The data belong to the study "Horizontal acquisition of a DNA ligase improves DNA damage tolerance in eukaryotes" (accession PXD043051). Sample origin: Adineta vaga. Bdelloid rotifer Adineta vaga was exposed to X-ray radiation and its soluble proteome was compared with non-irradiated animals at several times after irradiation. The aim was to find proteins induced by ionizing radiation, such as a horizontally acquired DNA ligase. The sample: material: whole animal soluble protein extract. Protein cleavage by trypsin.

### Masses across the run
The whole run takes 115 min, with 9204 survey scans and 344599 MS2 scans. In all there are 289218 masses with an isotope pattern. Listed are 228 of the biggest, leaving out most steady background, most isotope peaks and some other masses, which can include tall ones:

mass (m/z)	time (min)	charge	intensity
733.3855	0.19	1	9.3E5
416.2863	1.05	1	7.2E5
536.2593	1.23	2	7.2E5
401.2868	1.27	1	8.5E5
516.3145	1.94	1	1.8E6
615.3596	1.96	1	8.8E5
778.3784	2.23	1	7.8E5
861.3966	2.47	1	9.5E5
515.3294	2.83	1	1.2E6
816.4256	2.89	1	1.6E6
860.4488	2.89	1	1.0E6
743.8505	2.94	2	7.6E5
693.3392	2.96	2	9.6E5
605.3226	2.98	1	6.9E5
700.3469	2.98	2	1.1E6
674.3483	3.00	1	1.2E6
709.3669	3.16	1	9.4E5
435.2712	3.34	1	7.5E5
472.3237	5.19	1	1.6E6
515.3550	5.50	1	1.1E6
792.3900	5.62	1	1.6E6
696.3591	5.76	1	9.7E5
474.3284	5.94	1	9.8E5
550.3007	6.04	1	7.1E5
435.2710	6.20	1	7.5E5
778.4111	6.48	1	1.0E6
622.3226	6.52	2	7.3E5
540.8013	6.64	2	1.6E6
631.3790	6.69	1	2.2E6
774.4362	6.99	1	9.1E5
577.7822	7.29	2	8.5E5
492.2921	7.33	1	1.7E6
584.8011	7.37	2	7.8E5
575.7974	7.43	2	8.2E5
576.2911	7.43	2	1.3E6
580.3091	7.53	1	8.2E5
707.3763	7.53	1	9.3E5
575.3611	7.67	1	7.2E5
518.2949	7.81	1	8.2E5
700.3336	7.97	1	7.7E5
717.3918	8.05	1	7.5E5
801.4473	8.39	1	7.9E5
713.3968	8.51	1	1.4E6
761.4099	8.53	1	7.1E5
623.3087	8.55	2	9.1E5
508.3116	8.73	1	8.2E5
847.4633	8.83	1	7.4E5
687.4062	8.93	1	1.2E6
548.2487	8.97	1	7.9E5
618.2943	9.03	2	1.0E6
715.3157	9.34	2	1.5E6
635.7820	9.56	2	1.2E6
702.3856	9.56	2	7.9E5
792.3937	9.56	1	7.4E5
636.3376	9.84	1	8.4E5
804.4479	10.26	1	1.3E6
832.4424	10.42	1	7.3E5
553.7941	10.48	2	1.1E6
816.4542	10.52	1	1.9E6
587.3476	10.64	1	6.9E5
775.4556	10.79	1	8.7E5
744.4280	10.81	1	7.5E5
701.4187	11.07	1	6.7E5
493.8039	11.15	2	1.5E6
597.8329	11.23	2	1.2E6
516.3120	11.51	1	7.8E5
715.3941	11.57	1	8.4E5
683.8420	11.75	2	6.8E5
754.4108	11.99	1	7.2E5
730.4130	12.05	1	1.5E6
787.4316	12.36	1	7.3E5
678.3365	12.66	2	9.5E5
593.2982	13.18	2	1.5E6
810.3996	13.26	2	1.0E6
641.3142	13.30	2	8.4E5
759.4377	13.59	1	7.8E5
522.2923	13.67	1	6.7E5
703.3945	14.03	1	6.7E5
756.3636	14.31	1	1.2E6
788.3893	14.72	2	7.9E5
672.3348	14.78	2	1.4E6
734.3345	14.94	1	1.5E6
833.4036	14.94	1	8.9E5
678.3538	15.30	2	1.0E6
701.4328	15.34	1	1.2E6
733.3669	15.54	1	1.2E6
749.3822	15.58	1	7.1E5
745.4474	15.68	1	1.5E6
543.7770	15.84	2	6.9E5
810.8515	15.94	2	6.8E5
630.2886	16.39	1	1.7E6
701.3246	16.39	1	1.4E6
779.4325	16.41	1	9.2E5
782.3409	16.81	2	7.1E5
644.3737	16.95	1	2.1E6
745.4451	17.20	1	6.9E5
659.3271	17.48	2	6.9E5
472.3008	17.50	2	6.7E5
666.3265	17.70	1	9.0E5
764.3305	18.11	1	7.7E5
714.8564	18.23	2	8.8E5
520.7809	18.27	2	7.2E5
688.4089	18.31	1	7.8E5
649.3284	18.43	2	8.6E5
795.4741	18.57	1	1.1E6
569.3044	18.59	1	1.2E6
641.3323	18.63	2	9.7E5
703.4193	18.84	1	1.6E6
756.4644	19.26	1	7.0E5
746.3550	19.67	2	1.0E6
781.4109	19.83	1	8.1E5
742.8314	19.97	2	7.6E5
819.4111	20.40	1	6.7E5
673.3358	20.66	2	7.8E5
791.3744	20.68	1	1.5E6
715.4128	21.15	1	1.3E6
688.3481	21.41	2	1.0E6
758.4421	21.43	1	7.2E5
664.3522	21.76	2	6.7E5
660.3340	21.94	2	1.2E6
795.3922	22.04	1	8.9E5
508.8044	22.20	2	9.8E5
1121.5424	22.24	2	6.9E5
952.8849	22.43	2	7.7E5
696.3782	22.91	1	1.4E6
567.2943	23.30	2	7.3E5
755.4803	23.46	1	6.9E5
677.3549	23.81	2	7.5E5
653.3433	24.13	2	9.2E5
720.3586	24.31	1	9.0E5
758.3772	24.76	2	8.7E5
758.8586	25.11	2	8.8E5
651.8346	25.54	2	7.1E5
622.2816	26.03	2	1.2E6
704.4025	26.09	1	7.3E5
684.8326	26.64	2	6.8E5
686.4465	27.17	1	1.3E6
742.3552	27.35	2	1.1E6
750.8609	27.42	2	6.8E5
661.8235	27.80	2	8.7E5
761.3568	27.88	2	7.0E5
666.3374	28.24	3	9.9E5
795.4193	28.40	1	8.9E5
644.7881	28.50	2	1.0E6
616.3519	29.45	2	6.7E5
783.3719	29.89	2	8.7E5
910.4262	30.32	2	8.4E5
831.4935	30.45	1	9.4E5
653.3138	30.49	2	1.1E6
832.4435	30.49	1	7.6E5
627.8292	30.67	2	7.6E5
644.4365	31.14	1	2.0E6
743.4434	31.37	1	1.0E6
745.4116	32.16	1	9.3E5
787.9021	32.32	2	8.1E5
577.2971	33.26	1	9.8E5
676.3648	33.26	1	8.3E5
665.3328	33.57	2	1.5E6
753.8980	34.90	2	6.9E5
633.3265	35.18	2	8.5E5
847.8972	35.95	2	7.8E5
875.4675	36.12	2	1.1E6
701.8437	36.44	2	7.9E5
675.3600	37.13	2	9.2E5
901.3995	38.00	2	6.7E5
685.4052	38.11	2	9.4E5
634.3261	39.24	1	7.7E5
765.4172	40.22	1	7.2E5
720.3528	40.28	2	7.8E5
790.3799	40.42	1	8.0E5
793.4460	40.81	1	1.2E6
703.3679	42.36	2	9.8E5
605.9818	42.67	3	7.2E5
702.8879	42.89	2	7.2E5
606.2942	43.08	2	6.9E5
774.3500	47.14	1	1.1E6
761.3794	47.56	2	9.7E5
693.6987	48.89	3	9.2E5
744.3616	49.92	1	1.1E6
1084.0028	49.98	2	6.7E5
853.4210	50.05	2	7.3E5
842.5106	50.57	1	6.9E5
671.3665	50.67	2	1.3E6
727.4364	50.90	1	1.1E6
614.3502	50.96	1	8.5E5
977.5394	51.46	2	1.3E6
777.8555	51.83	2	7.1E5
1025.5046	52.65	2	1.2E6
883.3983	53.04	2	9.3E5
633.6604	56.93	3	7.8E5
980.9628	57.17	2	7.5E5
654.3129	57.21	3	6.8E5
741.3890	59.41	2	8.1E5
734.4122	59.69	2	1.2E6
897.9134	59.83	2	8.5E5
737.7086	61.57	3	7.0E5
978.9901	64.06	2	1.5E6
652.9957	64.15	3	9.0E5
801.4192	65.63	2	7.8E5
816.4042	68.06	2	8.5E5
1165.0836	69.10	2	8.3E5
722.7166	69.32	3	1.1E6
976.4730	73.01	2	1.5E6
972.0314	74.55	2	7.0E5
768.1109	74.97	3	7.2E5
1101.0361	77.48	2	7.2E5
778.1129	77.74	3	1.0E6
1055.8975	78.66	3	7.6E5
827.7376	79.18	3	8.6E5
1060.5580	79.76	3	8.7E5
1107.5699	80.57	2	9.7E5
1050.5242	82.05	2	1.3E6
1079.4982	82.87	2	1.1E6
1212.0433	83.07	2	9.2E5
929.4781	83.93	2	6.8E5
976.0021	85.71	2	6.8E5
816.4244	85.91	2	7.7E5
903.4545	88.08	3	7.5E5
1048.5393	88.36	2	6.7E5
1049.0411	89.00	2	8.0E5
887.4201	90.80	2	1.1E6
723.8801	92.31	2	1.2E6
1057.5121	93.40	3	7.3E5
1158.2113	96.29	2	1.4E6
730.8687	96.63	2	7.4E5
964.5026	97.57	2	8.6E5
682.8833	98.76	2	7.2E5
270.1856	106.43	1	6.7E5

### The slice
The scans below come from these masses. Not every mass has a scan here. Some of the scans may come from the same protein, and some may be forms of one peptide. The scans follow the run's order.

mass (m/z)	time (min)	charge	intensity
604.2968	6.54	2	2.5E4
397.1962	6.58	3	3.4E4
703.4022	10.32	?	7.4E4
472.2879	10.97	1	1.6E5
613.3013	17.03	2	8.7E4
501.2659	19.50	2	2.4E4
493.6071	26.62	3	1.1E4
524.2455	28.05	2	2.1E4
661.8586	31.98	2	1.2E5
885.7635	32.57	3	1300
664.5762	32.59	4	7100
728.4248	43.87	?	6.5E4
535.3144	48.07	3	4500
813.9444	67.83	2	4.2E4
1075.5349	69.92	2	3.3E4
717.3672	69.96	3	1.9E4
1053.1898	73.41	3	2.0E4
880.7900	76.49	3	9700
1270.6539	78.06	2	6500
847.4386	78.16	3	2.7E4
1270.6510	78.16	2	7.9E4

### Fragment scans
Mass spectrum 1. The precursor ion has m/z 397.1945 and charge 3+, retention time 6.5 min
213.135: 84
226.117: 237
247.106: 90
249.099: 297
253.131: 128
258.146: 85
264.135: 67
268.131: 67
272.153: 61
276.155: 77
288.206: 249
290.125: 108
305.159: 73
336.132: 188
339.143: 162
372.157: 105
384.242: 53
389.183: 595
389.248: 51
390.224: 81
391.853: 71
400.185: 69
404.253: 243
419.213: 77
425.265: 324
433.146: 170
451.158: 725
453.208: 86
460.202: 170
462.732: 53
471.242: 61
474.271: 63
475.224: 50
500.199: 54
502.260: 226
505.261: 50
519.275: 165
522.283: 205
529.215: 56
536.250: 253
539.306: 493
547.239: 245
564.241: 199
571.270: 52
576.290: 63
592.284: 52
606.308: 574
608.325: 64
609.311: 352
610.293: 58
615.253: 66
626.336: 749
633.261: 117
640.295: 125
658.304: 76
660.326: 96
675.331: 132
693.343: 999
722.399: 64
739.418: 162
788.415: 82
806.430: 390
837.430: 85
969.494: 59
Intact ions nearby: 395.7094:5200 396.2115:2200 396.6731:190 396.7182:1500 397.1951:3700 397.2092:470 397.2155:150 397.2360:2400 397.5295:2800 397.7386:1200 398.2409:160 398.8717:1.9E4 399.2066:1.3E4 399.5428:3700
First choice: (-18.01)-EHSDLSNHLR
Estimated confidence: moderate
Next best: n/a
From: Uncharacterized protein (XAT740_LOCUS17889, A0A814NL93, Adineta ricciae), if the peptide is right
Explained peaks: y2 +LR at 288.21, y3 +H at 425.27, y3++ at 213.14, y4 +N at 539.31, y5 +S at 626.34, y6 +L at 739.42, y8++ +SD at 471.24, b2 +(-18.01)-EH at 249.10, b3 +S at 336.13, b4 +D at 451.16, b5 +L at 564.24, y4-NH3 at 522.28, y5-H2O at 608.33, y5-NH3 at 609.31, y5-NH3++ at 305.16, y6-NH3 at 722.40, y7-NH3 at 837.43, y7-NH3++ at 419.21, y8-NH3++ at 462.73, b4-H2O at 433.15, b6-H2O at 633.26, a5 at 536.25, int. SNH at 339.14, int. HSDL at 453.21

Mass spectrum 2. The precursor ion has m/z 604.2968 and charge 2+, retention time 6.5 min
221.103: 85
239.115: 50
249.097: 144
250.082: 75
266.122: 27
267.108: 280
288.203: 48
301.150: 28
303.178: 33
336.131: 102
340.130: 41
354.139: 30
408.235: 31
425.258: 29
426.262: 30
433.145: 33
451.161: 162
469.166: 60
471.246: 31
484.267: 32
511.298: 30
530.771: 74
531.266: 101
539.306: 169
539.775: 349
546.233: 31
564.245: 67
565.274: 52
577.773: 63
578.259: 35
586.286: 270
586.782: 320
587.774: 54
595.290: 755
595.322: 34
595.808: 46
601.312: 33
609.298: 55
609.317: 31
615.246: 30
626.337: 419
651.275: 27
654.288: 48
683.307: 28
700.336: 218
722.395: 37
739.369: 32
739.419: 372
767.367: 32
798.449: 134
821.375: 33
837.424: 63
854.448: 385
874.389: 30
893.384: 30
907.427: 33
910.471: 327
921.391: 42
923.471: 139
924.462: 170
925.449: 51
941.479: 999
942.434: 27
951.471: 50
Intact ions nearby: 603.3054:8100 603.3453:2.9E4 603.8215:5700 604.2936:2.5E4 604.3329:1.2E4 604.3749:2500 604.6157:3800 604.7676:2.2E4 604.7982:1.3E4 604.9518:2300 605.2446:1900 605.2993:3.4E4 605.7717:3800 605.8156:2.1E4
First choice: EHSDLSNHLR
Estimated confidence: very strong
Next best: n/a
From: Uncharacterized protein (XAT740_LOCUS17889, A0A814NL93, Adineta ricciae)
Explained peaks: y2 +LR at 288.20, y3 +H at 425.26, y4 +N at 539.31, y5 +S at 626.34, y6 +L at 739.42, y7 +D at 854.45, y8 +S at 941.48, y8++ at 471.25, y9++ +H at 539.78, b2 +EH at 267.11, b3 +S at 354.14, b4 +D at 469.17, y3-NH3 at 408.24, y5-NH3 at 609.32, y6-NH3 at 722.40, y7-NH3 at 837.42, y8-H2O at 923.47, y8-NH3 at 924.46, y9-H2O++ at 530.77, y9-NH3++ at 531.27, b2-H2O at 249.10, b3-H2O at 336.13, b4-H2O at 451.16, b5-H2O at 564.25, b6-H2O at 651.28, a2 at 239.12, precursor-H2O++ at 595.29

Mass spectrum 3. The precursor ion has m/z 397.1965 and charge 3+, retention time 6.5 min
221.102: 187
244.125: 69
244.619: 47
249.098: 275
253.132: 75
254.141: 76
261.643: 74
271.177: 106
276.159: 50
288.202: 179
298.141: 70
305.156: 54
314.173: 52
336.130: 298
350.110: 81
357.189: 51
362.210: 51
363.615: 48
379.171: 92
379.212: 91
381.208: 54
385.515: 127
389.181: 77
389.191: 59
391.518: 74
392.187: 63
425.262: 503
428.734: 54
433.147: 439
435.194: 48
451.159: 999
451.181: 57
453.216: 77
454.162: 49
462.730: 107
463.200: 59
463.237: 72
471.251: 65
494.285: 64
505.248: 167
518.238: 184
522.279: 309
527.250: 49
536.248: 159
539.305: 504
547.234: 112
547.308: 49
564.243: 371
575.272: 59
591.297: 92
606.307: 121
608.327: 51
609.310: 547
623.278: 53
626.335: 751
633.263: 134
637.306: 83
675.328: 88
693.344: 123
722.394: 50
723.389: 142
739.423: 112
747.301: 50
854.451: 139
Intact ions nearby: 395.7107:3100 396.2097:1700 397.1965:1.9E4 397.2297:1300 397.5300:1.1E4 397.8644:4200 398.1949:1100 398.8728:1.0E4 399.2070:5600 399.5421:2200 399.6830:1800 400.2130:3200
Relative to scan 2, the neutral mass is about 18.01 Da lighter. Recurring here: that scan's y2, y3, y4, y5, y6, y7 and y8++. Moved by the same mass: that scan's b2 to 249.10, b3 to 336.13, b4 to 451.16.
First choice: (-18.01)-EHSDLSNHLR
Estimated confidence: moderate
Next best: n/a
From: Uncharacterized protein (XAT740_LOCUS17889, A0A814NL93, Adineta ricciae), if the peptide is right
Explained peaks: y2 +LR at 288.20, y3 +H at 425.26, y4 +N at 539.31, y5 +S at 626.34, y6 +L at 739.42, y7 +D at 854.45, y8++ +S at 471.25, b2 +(-18.01)-EH at 249.10, b3 +S at 336.13, b4 +D at 451.16, b5 +L at 564.24, y2-NH3 at 271.18, y4-NH3 at 522.28, y4-NH3++ at 261.64, y5-H2O at 608.33, y5-NH3 at 609.31, y5-NH3++ at 305.16, y6-NH3 at 722.39, y8-NH3++ at 462.73, b4-H2O at 433.15, b6-H2O at 633.26, b7-H2O at 747.30, a2 at 221.10, a5 at 536.25, precursor-NH3+++ at 391.52

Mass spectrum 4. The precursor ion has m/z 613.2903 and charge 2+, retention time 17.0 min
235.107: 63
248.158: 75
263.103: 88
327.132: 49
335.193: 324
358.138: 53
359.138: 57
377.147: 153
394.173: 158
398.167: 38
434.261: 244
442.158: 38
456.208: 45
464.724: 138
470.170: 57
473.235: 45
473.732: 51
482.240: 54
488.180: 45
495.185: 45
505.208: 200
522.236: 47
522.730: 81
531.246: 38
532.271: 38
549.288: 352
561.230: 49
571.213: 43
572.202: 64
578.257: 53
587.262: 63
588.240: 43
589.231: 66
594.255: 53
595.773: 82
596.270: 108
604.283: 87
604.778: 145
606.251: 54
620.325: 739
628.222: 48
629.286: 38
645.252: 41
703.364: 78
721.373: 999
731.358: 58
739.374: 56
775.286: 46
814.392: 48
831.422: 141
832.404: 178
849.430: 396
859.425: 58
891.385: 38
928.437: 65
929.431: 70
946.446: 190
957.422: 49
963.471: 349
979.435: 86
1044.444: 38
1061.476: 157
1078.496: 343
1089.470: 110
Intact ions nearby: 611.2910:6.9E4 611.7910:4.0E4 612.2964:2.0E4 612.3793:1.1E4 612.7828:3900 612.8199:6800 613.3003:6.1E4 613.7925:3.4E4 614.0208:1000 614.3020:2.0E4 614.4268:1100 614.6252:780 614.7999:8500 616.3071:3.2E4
First choice: none found

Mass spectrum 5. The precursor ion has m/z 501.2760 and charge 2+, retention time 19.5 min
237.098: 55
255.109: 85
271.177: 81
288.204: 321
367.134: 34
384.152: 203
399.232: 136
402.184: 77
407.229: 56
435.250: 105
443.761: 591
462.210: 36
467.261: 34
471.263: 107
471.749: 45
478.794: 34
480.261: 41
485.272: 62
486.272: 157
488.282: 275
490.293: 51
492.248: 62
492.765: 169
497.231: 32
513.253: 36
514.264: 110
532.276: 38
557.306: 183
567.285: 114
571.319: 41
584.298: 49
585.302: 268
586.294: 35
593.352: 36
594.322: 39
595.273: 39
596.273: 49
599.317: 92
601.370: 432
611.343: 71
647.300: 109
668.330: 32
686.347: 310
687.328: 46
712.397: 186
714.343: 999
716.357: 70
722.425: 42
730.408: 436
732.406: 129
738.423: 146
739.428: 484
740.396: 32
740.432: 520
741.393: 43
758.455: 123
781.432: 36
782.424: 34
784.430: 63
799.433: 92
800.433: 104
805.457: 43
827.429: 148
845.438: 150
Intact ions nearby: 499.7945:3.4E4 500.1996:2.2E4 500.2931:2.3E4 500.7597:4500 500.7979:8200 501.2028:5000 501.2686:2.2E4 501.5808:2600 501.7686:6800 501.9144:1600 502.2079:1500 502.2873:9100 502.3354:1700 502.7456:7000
First choice: DRELAELR
Estimated confidence: very strong
Next best: n/a
From: Uncharacterized protein (XAT740_LOCUS17889, A0A814NL93, Adineta ricciae)
Explained peaks: y2 +LR at 288.20, y4 +AE at 488.28, y5 +L at 601.37, y6 +E at 730.41, y7++ +R at 443.76, b4 at 514.26, b5 +A at 585.30, b6 +E at 714.34, b7 +L at 827.43, y2-NH3 at 271.18, y3-H2O at 399.23, y4-NH3 at 471.26, y6-H2O at 712.40, y7-NH3++ at 435.25, b2-NH3 at 255.11, b3-NH3 at 384.15, b4-NH3 at 497.23, b5-H2O at 567.29, a4 at 486.27, a5 at 557.31, a6 at 686.35, a7 at 799.43, precursor-NH3++ at 492.77

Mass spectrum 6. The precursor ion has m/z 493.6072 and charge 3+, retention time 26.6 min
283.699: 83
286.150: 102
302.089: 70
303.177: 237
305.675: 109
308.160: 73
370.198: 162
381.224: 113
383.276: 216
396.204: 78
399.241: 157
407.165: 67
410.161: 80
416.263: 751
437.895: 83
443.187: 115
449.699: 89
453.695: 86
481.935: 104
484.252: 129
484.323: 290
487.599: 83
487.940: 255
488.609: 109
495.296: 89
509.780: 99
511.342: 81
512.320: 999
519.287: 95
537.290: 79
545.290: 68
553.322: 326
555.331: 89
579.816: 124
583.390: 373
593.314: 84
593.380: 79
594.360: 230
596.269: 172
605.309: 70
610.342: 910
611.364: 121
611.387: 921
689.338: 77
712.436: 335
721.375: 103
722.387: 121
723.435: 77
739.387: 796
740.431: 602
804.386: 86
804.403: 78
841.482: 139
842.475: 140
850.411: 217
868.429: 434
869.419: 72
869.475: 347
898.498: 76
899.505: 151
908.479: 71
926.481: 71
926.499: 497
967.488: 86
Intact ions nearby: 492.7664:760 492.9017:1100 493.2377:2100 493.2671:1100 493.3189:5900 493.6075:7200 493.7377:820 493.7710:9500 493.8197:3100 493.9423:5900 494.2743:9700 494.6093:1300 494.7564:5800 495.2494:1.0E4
First choice: RLLEVEEGHLQR
Estimated confidence: very strong
Next best: n/a
From: Uncharacterized protein (XAT740_LOCUS17889, A0A814NL93, Adineta ricciae)
Explained peaks: y2 +QR at 303.18, y3 +L at 416.26, y4 +H at 553.32, y5 +G at 610.34, y5++ at 305.68, y6 +E at 739.39, y6++ at 370.20, y7 +E at 868.43, y8 +V at 967.49, y8++ at 484.25, y10++ +LE at 605.31, b3 +RLL at 383.28, b4 +E at 512.32, b5 +V at 611.39, b6 +E at 740.43, b7 +E at 869.48, b8 +G at 926.50, y2-NH3 at 286.15, y3-NH3 at 399.24, y5-NH3 at 593.31, y6-H2O at 721.38, y7-H2O at 850.41, b4-NH3 at 495.30, b5-H2O at 593.38, b5-NH3 at 594.36, b8-H2O at 908.48, b10-H2O++ at 579.82, a4 at 484.32, a5 at 583.39, a6 at 712.44, a7 at 841.48, a8 at 898.50, precursor-H2O+++ at 487.60

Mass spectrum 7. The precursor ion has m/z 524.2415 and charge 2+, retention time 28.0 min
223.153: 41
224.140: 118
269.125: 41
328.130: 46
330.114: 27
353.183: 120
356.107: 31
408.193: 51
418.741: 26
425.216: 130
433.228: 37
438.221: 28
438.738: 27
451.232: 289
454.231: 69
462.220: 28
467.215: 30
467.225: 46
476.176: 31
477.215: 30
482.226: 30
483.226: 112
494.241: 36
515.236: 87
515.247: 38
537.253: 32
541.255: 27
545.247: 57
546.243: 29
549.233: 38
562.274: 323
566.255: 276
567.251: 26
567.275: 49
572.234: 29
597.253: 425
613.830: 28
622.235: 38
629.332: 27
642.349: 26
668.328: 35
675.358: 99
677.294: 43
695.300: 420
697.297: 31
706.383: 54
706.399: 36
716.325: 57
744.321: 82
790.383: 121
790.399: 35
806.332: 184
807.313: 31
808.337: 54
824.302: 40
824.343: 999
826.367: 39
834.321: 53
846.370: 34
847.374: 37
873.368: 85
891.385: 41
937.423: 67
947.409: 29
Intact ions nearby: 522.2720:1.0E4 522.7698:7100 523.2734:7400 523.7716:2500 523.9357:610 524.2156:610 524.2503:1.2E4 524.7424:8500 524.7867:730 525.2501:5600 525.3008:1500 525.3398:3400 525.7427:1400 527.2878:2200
First choice: no confident match

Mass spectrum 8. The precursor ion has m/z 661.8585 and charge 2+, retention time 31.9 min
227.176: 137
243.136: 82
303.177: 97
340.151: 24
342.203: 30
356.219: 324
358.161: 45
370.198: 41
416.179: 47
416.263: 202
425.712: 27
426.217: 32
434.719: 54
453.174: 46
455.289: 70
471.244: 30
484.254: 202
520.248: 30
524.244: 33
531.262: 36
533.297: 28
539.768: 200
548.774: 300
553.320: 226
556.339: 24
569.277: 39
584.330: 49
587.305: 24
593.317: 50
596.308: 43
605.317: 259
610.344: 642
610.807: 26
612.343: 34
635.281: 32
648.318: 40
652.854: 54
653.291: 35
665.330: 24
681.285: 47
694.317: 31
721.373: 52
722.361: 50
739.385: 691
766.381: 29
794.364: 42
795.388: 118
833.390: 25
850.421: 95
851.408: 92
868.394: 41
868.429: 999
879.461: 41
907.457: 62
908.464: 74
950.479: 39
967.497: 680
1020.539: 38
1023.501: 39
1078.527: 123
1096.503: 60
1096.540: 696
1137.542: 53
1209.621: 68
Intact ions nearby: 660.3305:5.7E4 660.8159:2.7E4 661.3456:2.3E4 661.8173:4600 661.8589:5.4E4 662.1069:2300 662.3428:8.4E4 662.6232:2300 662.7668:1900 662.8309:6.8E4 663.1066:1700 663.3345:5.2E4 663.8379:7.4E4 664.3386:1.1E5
Compared with scan 6, this peptide measures about 156.10 Da lighter. The peaks in common include scan 6's y4, y5, y6, y6++, y7, y8, y8++ and y10++. Moved by the same mass: scan 6's b3 to 227.18 (b2 here), b4 to 356.22 (b3 here), b5 to 455.29 (b4 here), b6 to 584.33 (b5 here).
First choice: LLEVEEGHLQR
Estimated confidence: very strong
Next best: n/a
From: Uncharacterized protein (XAT740_LOCUS17889, A0A814NL93, Adineta ricciae)
Explained peaks: y2 +QR at 303.18, y3 +L at 416.26, y4 +H at 553.32, y5 +G at 610.34, y6 +E at 739.39, y6++ at 370.20, y7 +E at 868.43, y7++ at 434.72, y8 +V at 967.50, y8++ at 484.25, y9 +E at 1096.54, y9++ at 548.77, y10 +L at 1209.62, y10++ at 605.32, b2 +LL at 227.18, b3 +E at 356.22, b4 +V at 455.29, b5 +E at 584.33, b8 +EGH at 907.46, b9 +L at 1020.54, y5-NH3 at 593.32, y6-H2O at 721.37, y6-NH3 at 722.36, y7-H2O at 850.42, y7-NH3 at 851.41, y7-H2O++ at 425.71, y8-NH3 at 950.48, y9-H2O at 1078.53, y9-H2O++ at 539.77, y10-H2O++ at 596.31, a5 at 556.34, a8 at 879.46, precursor-H2O++ at 652.85, int. LE at 243.14, int. EVE-H2O at 340.15, int. LEV at 342.20, int. EVE at 358.16, int. EEGH at 453.17, int. LEVE at 471.24

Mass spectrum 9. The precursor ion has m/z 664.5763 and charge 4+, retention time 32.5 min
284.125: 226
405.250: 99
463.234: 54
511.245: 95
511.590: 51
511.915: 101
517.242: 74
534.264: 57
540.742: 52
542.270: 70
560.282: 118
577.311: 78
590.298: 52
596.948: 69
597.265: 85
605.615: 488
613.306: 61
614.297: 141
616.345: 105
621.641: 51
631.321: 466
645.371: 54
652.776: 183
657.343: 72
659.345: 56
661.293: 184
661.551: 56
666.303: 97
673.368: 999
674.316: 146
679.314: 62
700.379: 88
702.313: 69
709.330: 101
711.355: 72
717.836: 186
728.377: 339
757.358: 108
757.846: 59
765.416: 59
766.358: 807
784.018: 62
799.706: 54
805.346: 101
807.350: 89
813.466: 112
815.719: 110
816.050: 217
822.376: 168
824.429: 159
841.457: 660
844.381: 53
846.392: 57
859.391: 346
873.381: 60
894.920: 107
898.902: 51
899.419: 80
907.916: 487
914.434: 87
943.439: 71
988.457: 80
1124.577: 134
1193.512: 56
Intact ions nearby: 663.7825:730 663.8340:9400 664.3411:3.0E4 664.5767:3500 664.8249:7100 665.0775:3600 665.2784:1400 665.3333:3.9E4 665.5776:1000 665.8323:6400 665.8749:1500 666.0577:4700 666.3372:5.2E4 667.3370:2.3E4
First choice: IPPPPNGPAPGEPIQGGHHMMMQHK
Estimated confidence: very strong
Next best: n/a
From: peptidylglycine monooxygenase (JYZ213_LOCUS35118, A0A815HHF0, Adineta steineri)
Explained peaks: y5 at 674.32, y6 +M at 805.35, y10 at 1193.51, y10++ at 597.27, y11++ +Q at 661.29, y12++ +I at 717.84, y13++ +P at 766.36, y13+++ at 511.25, y15++ +GE at 859.39, y16++ +P at 907.92, y16+++ at 605.62, y17++ +A at 943.44, y23+++ at 815.72, b4 at 405.25, b6 +PN at 616.35, b7 +G at 673.37, b9 +PA at 841.46, b12 +PGE at 1124.58, y11-NH3++ at 652.78, y12-NH3++ at 709.33, y13-NH3++ at 757.85, y14-NH3++ at 822.38, y16-H2O++ at 898.90, b9-NH3 at 824.43, a7 at 645.37, a9 at 813.47, int. PGE at 284.13, int. PPPNG at 463.23, int. PPPPNG at 560.28, y23+++ iso1 at 816.05

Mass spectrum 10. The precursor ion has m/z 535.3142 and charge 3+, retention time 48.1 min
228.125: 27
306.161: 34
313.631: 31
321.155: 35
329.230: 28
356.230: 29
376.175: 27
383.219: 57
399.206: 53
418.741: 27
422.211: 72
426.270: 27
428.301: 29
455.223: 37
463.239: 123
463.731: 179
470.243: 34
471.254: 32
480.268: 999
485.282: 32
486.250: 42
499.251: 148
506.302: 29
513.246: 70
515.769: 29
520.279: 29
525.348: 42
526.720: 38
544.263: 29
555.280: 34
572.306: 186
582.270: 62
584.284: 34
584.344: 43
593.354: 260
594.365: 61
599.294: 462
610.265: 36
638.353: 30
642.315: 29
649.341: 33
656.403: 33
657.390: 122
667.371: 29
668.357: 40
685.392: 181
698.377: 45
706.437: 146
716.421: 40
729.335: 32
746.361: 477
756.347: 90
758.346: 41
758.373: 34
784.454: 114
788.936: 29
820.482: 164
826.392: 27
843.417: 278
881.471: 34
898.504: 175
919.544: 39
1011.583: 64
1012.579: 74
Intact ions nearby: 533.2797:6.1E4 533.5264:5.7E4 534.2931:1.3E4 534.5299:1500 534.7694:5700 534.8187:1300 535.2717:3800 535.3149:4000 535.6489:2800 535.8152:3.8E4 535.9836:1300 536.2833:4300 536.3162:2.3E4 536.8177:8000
First choice: SLKNEIVNIIPHAR
Estimated confidence: very strong
Next best: n/a
From: Uncharacterized protein (JYZ213_LOCUS29019, A0A819CPP2, Adineta steineri)
Explained peaks: y3 +HAR at 383.22, y4 +P at 480.27, y5 +I at 593.35, y6 +I at 706.44, y7 +N at 820.48, y8 +V at 919.54, y11++ +NEI at 638.35, b5 at 572.31, b6 +I at 685.39, b7 +V at 784.45, b8 +N at 898.50, b9 +I at 1011.58, b9++ at 506.30, y4-NH3 at 463.24, b5-NH3 at 555.28, b6-H2O at 667.37, b6-NH3 at 668.36, b8-NH3 at 881.47, int. LKN at 356.23, b9 iso1 at 1012.58

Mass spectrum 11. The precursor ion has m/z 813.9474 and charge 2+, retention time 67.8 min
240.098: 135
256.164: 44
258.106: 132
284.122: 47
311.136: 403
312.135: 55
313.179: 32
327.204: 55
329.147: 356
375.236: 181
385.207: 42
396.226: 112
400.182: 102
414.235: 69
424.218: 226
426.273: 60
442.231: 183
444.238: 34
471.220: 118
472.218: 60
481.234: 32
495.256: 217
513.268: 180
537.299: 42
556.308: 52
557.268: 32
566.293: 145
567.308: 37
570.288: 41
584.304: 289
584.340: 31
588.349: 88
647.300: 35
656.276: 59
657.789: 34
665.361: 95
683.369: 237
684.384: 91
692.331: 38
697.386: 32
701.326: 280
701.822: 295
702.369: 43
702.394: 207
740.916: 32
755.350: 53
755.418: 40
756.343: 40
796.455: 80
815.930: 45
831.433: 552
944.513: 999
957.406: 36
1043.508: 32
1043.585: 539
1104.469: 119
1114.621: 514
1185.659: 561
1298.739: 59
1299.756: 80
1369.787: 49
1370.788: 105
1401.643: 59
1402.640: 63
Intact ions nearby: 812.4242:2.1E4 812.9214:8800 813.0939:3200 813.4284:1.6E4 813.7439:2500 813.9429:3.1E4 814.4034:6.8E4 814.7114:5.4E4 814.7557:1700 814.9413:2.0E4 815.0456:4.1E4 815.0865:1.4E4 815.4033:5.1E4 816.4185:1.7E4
First choice: EQAIAAVLENNVSLR
Estimated confidence: very strong
Next best: n/a
From: Uncharacterized protein (XAT740_LOCUS17889, A0A814NL93, Adineta ricciae)
Explained peaks: y3 +SLR at 375.24, y5 +NV at 588.35, y6 +N at 702.39, y7 +E at 831.43, y8 +L at 944.51, y9 +V at 1043.59, y10 +A at 1114.62, y11 +A at 1185.66, y12 +I at 1298.74, y13 +A at 1369.79, b2 +EQ at 258.11, b3 +A at 329.15, b4 +I at 442.23, b5 +A at 513.27, b6 +A at 584.30, b7 +V at 683.37, b8 +L at 796.46, y6-H2O at 684.38, y14-NH3++ at 740.92, b2-H2O at 240.10, b3-H2O at 311.14, b4-H2O at 424.22, b5-H2O at 495.26, b6-H2O at 566.29, b7-H2O at 665.36, a4 at 414.24, a6 at 556.31, int. AIA at 256.16, int. AIAA at 327.20, int. LENN at 471.22

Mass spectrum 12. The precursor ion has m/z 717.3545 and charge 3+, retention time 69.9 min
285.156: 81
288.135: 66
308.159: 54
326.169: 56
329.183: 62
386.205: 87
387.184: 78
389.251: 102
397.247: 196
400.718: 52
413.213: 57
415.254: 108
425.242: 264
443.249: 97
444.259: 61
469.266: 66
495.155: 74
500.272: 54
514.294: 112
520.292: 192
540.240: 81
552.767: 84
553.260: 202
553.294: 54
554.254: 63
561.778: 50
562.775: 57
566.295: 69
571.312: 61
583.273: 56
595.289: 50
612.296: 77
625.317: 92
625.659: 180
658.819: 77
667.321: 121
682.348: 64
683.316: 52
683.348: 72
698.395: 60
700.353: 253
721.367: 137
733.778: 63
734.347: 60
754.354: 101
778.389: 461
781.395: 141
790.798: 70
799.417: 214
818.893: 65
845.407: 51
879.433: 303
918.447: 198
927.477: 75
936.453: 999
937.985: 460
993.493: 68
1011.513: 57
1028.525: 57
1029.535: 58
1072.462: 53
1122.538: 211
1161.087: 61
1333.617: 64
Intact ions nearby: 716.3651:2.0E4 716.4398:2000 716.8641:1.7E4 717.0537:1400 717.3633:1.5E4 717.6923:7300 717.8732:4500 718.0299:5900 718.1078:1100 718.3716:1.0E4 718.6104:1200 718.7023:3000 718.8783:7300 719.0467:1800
First choice: ETLVAEGVQTWGTGSNMITR
Estimated confidence: very strong
Next best: n/a
From: Uncharacterized protein (XAT740_LOCUS17889, A0A814NL93, Adineta ricciae)
Explained peaks: y3 +ITR at 389.25, y4 +M at 520.29, y6 +SN at 721.37, y7 +G at 778.39, y8 +T at 879.43, y9 +G at 936.45, y10 +W at 1122.54, y10++ at 561.78, y11++ +T at 612.30, y15++ at 818.89, b4 at 443.25, b5 +A at 514.29, b7 +EG at 700.35, b8 +V at 799.42, b9 +Q at 927.48, b10 +T at 1028.53, y9-H2O at 918.45, y10-H2O++ at 552.77, y10-NH3++ at 553.26, y12-H2O at 1333.62, y12-H2O++ at 667.32, y16-H2O++ at 845.41, b3-H2O at 326.17, b4-H2O at 425.24, b6-H2O at 625.32, b7-H2O at 682.35, b10-NH3 at 1011.51, a4 at 415.25, int. GVQ at 285.16, int. TW at 288.14, int. VQT at 329.18, int. GVQT at 386.21, b10 iso1 at 1029.54

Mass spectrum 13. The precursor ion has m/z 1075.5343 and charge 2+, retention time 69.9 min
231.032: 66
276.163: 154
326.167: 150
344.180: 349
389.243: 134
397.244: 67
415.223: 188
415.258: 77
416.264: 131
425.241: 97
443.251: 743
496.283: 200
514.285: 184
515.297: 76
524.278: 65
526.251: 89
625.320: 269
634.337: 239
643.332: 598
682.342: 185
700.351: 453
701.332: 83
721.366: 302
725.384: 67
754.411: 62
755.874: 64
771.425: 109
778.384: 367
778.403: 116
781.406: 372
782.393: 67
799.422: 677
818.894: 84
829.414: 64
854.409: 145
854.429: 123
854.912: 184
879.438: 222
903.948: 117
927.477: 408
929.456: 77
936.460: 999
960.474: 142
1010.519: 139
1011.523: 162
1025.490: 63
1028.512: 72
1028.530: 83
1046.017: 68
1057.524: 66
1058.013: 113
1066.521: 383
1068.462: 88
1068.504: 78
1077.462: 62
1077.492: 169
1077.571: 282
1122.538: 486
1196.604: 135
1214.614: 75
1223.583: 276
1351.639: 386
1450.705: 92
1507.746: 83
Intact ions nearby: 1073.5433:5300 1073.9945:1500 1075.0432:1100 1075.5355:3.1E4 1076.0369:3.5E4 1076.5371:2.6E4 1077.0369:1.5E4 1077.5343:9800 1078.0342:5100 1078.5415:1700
The same neutral mass as scan 12, at another charge and at about the same time. Recurring here: that scan's b10, y3, y6, y7, y8, y9, y10 and y15++.
First choice: ETLVAEGVQTWGTGSNMITR
Estimated confidence: very strong
Next best: n/a
From: Uncharacterized protein (XAT740_LOCUS17889, A0A814NL93, Adineta ricciae)
Explained peaks: y2 +TR at 276.16, y3 +I at 389.24, y5 +NM at 634.34, y6 +S at 721.37, y7 +G at 778.38, y8 +T at 879.44, y9 +G at 936.46, y10 +W at 1122.54, y11 +T at 1223.58, y12 +Q at 1351.64, y13 +V at 1450.71, y14 +G at 1507.75, y15++ +E at 818.89, y16++ +A at 854.41, y17++ +V at 903.95, y18++ +L at 960.47, b3 +ETL at 344.18, b4 +V at 443.25, b5 +A at 514.29, b6 +E at 643.33, b7 +G at 700.35, b8 +V at 799.42, b9 +Q at 927.48, b10 +T at 1028.53, b11 +W at 1214.61, b3-H2O at 326.17, b4-H2O at 425.24, b5-H2O at 496.28, b6-H2O at 625.32, b7-H2O at 682.34, b8-H2O at 781.41, b10-H2O at 1010.52, b11-H2O at 1196.60, a4 at 415.26, a8 at 771.43, precursor-H2O++ at 1066.52, y16++ iso1 at 854.91, b10-H2O iso1 at 1011.52

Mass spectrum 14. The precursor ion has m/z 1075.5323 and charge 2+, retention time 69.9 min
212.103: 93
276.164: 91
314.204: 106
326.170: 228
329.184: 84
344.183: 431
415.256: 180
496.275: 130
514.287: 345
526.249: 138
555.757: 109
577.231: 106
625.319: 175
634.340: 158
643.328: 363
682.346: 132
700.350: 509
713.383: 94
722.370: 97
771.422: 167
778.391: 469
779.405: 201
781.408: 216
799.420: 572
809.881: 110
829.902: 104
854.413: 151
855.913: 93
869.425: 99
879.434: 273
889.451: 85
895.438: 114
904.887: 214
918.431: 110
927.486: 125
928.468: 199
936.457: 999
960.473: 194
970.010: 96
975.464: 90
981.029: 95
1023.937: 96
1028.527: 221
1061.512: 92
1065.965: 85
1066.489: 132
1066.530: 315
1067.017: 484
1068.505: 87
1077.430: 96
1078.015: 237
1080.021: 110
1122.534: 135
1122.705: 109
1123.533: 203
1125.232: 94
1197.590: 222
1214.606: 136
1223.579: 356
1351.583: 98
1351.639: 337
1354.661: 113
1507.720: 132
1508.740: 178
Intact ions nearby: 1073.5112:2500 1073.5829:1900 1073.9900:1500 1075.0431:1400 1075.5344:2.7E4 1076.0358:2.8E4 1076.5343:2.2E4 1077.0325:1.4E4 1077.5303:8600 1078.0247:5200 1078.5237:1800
Same precursor as scan 13 and at about the same time. The peaks in common include that scan's y8, y9, y10, y11, y12, y14, y16++ and y18++.
First choice: ETLVAEGVQTWGTGSNMITR
Estimated confidence: very strong
Next best: n/a
From: Uncharacterized protein (XAT740_LOCUS17889, A0A814NL93, Adineta ricciae)
Explained peaks: y2 +TR at 276.16, y5 +NMI at 634.34, y7 +GS at 778.39, y8 +T at 879.43, y9 +G at 936.46, y10 +W at 1122.53, y11 +T at 1223.58, y12 +Q at 1351.64, y14 +GV at 1507.72, y16++ +AE at 854.41, y18++ +LV at 960.47, b3 +ETL at 344.18, b5 +VA at 514.29, b6 +E at 643.33, b7 +G at 700.35, b8 +V at 799.42, b9 +Q at 927.49, b10 +T at 1028.53, b11 +W at 1214.61, y9-H2O at 918.43, y15-H2O++ at 809.88, y17-NH3++ at 895.44, b3-H2O at 326.17, b5-H2O at 496.28, b6-H2O at 625.32, b7-H2O at 682.35, b8-H2O at 781.41, b11-NH3 at 1197.59, b13-H2O at 1354.66, a8 at 771.42, precursor-H2O++ at 1066.53, precursor-NH3++ at 1067.02, int. VQT at 329.18

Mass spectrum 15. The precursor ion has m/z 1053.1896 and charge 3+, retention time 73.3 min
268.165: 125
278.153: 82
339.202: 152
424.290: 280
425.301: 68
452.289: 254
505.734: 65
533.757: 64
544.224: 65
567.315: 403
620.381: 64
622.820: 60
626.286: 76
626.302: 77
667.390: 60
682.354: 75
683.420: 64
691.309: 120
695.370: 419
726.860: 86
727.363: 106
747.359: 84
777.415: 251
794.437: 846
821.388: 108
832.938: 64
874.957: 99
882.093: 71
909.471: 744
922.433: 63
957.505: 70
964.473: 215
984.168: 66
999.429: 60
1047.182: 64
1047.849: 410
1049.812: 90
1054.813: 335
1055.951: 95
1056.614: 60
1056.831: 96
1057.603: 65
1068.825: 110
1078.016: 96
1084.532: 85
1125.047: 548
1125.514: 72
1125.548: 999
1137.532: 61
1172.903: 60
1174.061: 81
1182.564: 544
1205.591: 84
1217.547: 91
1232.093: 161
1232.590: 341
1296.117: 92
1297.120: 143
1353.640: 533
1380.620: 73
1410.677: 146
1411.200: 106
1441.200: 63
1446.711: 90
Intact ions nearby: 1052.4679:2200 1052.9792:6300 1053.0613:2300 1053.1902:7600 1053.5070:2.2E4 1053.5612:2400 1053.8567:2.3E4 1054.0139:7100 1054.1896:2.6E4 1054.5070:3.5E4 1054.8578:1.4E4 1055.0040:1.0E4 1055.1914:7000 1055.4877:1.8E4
First choice: GPIAIDQVDPQGNFIVIENAGSTGKDQDMK
Estimated confidence: strong
Next best: n/a
From: Uncharacterized protein (XAT740_LOCUS17889, A0A814NL93, Adineta ricciae)
Explained peaks: y2 +MK at 278.15, y7 at 821.39, y8 +T at 922.43, y11 +AGS at 1137.53, y12++ +N at 626.29, y13 +E at 1380.62, y14++ +I at 747.36, y21++ at 1125.05, y22++ +D at 1182.56, y23++ +V at 1232.09, y24++ +Q at 1296.12, y25++ +D at 1353.64, b3 +GPI at 268.17, b4 +A at 339.20, b5 +I at 452.29, b6 +D at 567.32, b7 +Q at 695.37, b8 +V at 794.44, b9 +D at 909.47, y22-NH3++ at 1174.06, b8-NH3 at 777.42, a5 at 424.29, precursor-H2O+++ at 1047.18, y21++ iso1 at 1125.55, y23++ iso1 at 1232.59

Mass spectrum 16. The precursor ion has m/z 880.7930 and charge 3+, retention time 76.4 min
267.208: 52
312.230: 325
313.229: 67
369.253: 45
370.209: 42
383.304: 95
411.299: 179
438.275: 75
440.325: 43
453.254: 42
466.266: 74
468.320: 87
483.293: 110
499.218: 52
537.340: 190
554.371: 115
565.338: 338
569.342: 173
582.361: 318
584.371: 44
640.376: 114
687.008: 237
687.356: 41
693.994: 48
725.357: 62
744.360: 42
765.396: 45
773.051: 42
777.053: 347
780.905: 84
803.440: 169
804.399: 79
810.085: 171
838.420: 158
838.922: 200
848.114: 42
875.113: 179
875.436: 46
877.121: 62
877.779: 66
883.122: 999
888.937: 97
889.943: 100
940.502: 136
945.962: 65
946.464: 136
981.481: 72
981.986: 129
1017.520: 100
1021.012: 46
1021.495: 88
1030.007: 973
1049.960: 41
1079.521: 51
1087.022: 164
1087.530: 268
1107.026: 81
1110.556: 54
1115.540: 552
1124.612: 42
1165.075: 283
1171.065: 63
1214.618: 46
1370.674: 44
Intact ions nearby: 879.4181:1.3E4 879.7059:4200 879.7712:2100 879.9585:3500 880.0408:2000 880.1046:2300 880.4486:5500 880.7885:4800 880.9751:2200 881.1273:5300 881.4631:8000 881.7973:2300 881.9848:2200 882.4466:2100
First choice: no reliable match

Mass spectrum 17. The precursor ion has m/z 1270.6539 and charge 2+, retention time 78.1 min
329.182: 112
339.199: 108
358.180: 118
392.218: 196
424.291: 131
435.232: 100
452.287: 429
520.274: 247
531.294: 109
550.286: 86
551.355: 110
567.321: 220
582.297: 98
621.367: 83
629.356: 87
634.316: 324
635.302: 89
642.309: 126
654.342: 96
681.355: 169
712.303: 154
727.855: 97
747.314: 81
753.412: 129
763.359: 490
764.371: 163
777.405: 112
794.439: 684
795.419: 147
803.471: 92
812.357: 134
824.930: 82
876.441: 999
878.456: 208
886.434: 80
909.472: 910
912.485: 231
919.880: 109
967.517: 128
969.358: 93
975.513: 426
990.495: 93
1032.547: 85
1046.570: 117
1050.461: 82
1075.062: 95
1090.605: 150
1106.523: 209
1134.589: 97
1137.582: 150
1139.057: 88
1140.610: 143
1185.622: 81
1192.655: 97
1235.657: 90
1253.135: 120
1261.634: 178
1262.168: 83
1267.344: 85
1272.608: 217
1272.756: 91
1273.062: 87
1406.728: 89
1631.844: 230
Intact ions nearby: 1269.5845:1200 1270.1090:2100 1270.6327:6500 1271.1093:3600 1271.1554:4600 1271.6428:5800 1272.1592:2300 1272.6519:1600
Against scan 15, this peptide measures about 617.25 Da lighter. Shared peaks include scan 15's b4, b5, b6, b8 and b9. Moved by the same mass: that scan's y11 to 520.27 (y6 here), y13 to 763.36 (y8 here).
First choice: GPIAIDQVDPQGNFIVIENAGSTGK
Estimated confidence: very strong
Next best: n/a
From: Uncharacterized protein (XAT740_LOCUS17889, A0A814NL93, Adineta ricciae)
Explained peaks: y4 at 392.22, y6 +AG at 520.27, y7 +N at 634.32, y8 +E at 763.36, y9 +I at 876.44, y10 +V at 975.51, y12 +FI at 1235.66, y14 +GN at 1406.73, y16 +PQ at 1631.84, b4 at 339.20, b5 +I at 452.29, b6 +D at 567.32, b8 +QV at 794.44, b9 +D at 909.47, b11 +PQ at 1134.59, b8-NH3 at 777.41, a5 at 424.29, precursor-H2O++ at 1261.63

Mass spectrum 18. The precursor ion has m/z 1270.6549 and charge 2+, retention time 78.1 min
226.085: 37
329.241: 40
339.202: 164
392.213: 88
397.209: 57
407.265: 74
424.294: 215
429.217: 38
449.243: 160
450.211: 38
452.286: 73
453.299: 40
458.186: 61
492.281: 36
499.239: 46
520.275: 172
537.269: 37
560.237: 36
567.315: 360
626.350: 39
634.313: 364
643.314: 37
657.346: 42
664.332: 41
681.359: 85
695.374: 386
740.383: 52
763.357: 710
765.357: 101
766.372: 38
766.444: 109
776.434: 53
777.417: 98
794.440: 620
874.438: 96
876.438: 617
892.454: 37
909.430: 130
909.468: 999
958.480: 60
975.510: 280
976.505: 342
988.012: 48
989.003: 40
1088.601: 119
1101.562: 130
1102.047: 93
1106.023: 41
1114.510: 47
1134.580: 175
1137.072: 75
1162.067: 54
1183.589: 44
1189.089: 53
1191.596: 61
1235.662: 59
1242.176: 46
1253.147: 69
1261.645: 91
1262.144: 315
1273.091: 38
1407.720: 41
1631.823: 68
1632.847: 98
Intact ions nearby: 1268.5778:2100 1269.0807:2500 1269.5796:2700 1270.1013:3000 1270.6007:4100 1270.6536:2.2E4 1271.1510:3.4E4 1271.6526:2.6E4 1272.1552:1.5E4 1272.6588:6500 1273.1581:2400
Same precursor as scan 17 and at about the same time. Recurring here: that scan's y4, y6, y7, y8, y9, y10, y12 and y16.
First choice: GPIAIDQVDPQGNFIVIENAGSTGK
Estimated confidence: very strong
Next best: n/a
From: Uncharacterized protein (XAT740_LOCUS17889, A0A814NL93, Adineta ricciae)
Explained peaks: y4 at 392.21, y6 +AG at 520.28, y7 +N at 634.31, y8 +E at 763.36, y9 +I at 876.44, y10 +V at 975.51, y11 +I at 1088.60, y12 +F at 1235.66, y16 at 1631.82, y21++ at 1101.56, y22++ +A at 1137.07, b4 at 339.20, b5 +I at 452.29, b6 +D at 567.32, b7 +Q at 695.37, b8 +V at 794.44, b9 +D at 909.47, b11 +PQ at 1134.58, b12 +G at 1191.60, y10-NH3 at 958.48, b8-H2O at 776.43, b8-NH3 at 777.42, a5 at 424.29, a8 at 766.44, precursor-H2O++ at 1261.65, precursor-NH3++ at 1262.14, int. DQVD at 458.19, y10 iso1 at 976.51

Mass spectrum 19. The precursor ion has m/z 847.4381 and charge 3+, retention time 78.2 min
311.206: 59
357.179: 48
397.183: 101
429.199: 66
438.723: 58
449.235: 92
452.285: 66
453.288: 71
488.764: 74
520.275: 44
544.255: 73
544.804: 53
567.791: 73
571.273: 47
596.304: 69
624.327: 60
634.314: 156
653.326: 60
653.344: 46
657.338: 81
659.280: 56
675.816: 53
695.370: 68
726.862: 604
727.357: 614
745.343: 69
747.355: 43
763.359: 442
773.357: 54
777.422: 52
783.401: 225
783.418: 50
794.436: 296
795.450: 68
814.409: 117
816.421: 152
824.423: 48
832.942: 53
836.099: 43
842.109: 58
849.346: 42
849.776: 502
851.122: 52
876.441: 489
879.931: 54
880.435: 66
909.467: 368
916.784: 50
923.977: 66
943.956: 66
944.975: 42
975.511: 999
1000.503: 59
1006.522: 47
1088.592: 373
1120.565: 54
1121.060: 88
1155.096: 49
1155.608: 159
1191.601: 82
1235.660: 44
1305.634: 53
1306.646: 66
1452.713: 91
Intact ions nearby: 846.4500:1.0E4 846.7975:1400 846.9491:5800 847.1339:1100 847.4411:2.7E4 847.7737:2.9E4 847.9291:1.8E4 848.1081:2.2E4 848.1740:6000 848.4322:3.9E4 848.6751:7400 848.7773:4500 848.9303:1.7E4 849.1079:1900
Same neutral mass as scan 17, at another charge and at about the same time. The peaks in common include scan 17's b8, b9, y6, y7, y8, y9, y10 and y12.
First choice: GPIAIDQVDPQGNFIVIENAGSTGK
Estimated confidence: very strong
Next best: n/a
From: Uncharacterized protein (XAT740_LOCUS17889, A0A814NL93, Adineta ricciae)
Explained peaks: y5 at 449.24, y6 +A at 520.28, y7 +N at 634.31, y8 +E at 763.36, y9 +I at 876.44, y9++ at 438.72, y10 +V at 975.51, y11 +I at 1088.59, y11++ at 544.80, y12 +F at 1235.66, y16++ at 816.42, b5 at 452.29, b7 +DQ at 695.37, b8 +V at 794.44, b9 +D at 909.47, b10 +P at 1006.52, b12 +QG at 1191.60, b13 +N at 1305.63, b14 +F at 1452.71, y8-H2O at 745.34, b8-NH3 at 777.42, int. IDQ at 357.18, int. PQGN at 397.18, int. PQGNFI at 657.34, b13 iso1 at 1306.65

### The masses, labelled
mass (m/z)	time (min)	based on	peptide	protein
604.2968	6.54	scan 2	EHSDLSNHLR	Uncharacterized protein (A0A814NL93)
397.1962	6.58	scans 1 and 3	(-18.01)-EHSDLSNHLR (uncertain)	Uncharacterized protein (A0A814NL93), if the peptide is right
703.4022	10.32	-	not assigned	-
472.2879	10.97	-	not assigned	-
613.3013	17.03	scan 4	not assigned	-
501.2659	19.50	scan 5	DRELAELR	Uncharacterized protein (A0A814NL93)
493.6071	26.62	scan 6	RLLEVEEGHLQR	Uncharacterized protein (A0A814NL93)
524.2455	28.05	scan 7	not assigned	-
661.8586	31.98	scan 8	LLEVEEGHLQR	Uncharacterized protein (A0A814NL93)
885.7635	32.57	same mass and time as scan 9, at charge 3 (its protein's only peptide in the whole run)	IPPPPNGPAPGEPIQGGHHMMMQHK	peptidylglycine monooxygenase (A0A815HHF0) (rests on one peptide)
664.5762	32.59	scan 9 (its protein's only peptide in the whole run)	IPPPPNGPAPGEPIQGGHHMMMQHK	peptidylglycine monooxygenase (A0A815HHF0) (rests on one peptide)
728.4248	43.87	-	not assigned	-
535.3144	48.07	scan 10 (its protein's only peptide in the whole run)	SLKNEIVNIIPHAR	Uncharacterized protein (A0A819CPP2) (rests on one peptide)
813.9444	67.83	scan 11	EQAIAAVLENNVSLR	Uncharacterized protein (A0A814NL93)
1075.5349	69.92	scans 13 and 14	ETLVAEGVQTWGTGSNMITR	Uncharacterized protein (A0A814NL93)
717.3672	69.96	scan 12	ETLVAEGVQTWGTGSNMITR	Uncharacterized protein (A0A814NL93)
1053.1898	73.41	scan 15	GPIAIDQVDPQGNFIVIENAGSTGKDQDMK	Uncharacterized protein (A0A814NL93)
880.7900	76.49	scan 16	not assigned	-
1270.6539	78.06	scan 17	GPIAIDQVDPQGNFIVIENAGSTGK	Uncharacterized protein (A0A814NL93)
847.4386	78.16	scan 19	GPIAIDQVDPQGNFIVIENAGSTGK	Uncharacterized protein (A0A814NL93)
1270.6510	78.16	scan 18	GPIAIDQVDPQGNFIVIENAGSTGK	Uncharacterized protein (A0A814NL93)

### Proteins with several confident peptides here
- Scans 2, 5, 6, 8, 11, 12, 13, 14, 15, 17, 18 and 19: 8 peptides of Uncharacterized protein (XAT740_LOCUS17889, A0A814NL93, Adineta ricciae). These scans cover residues 330-339, 360-367, 374-388, 396-407, 459-488 and 534-553 of its 570 residues. Scans 1 and 3 may belong here too.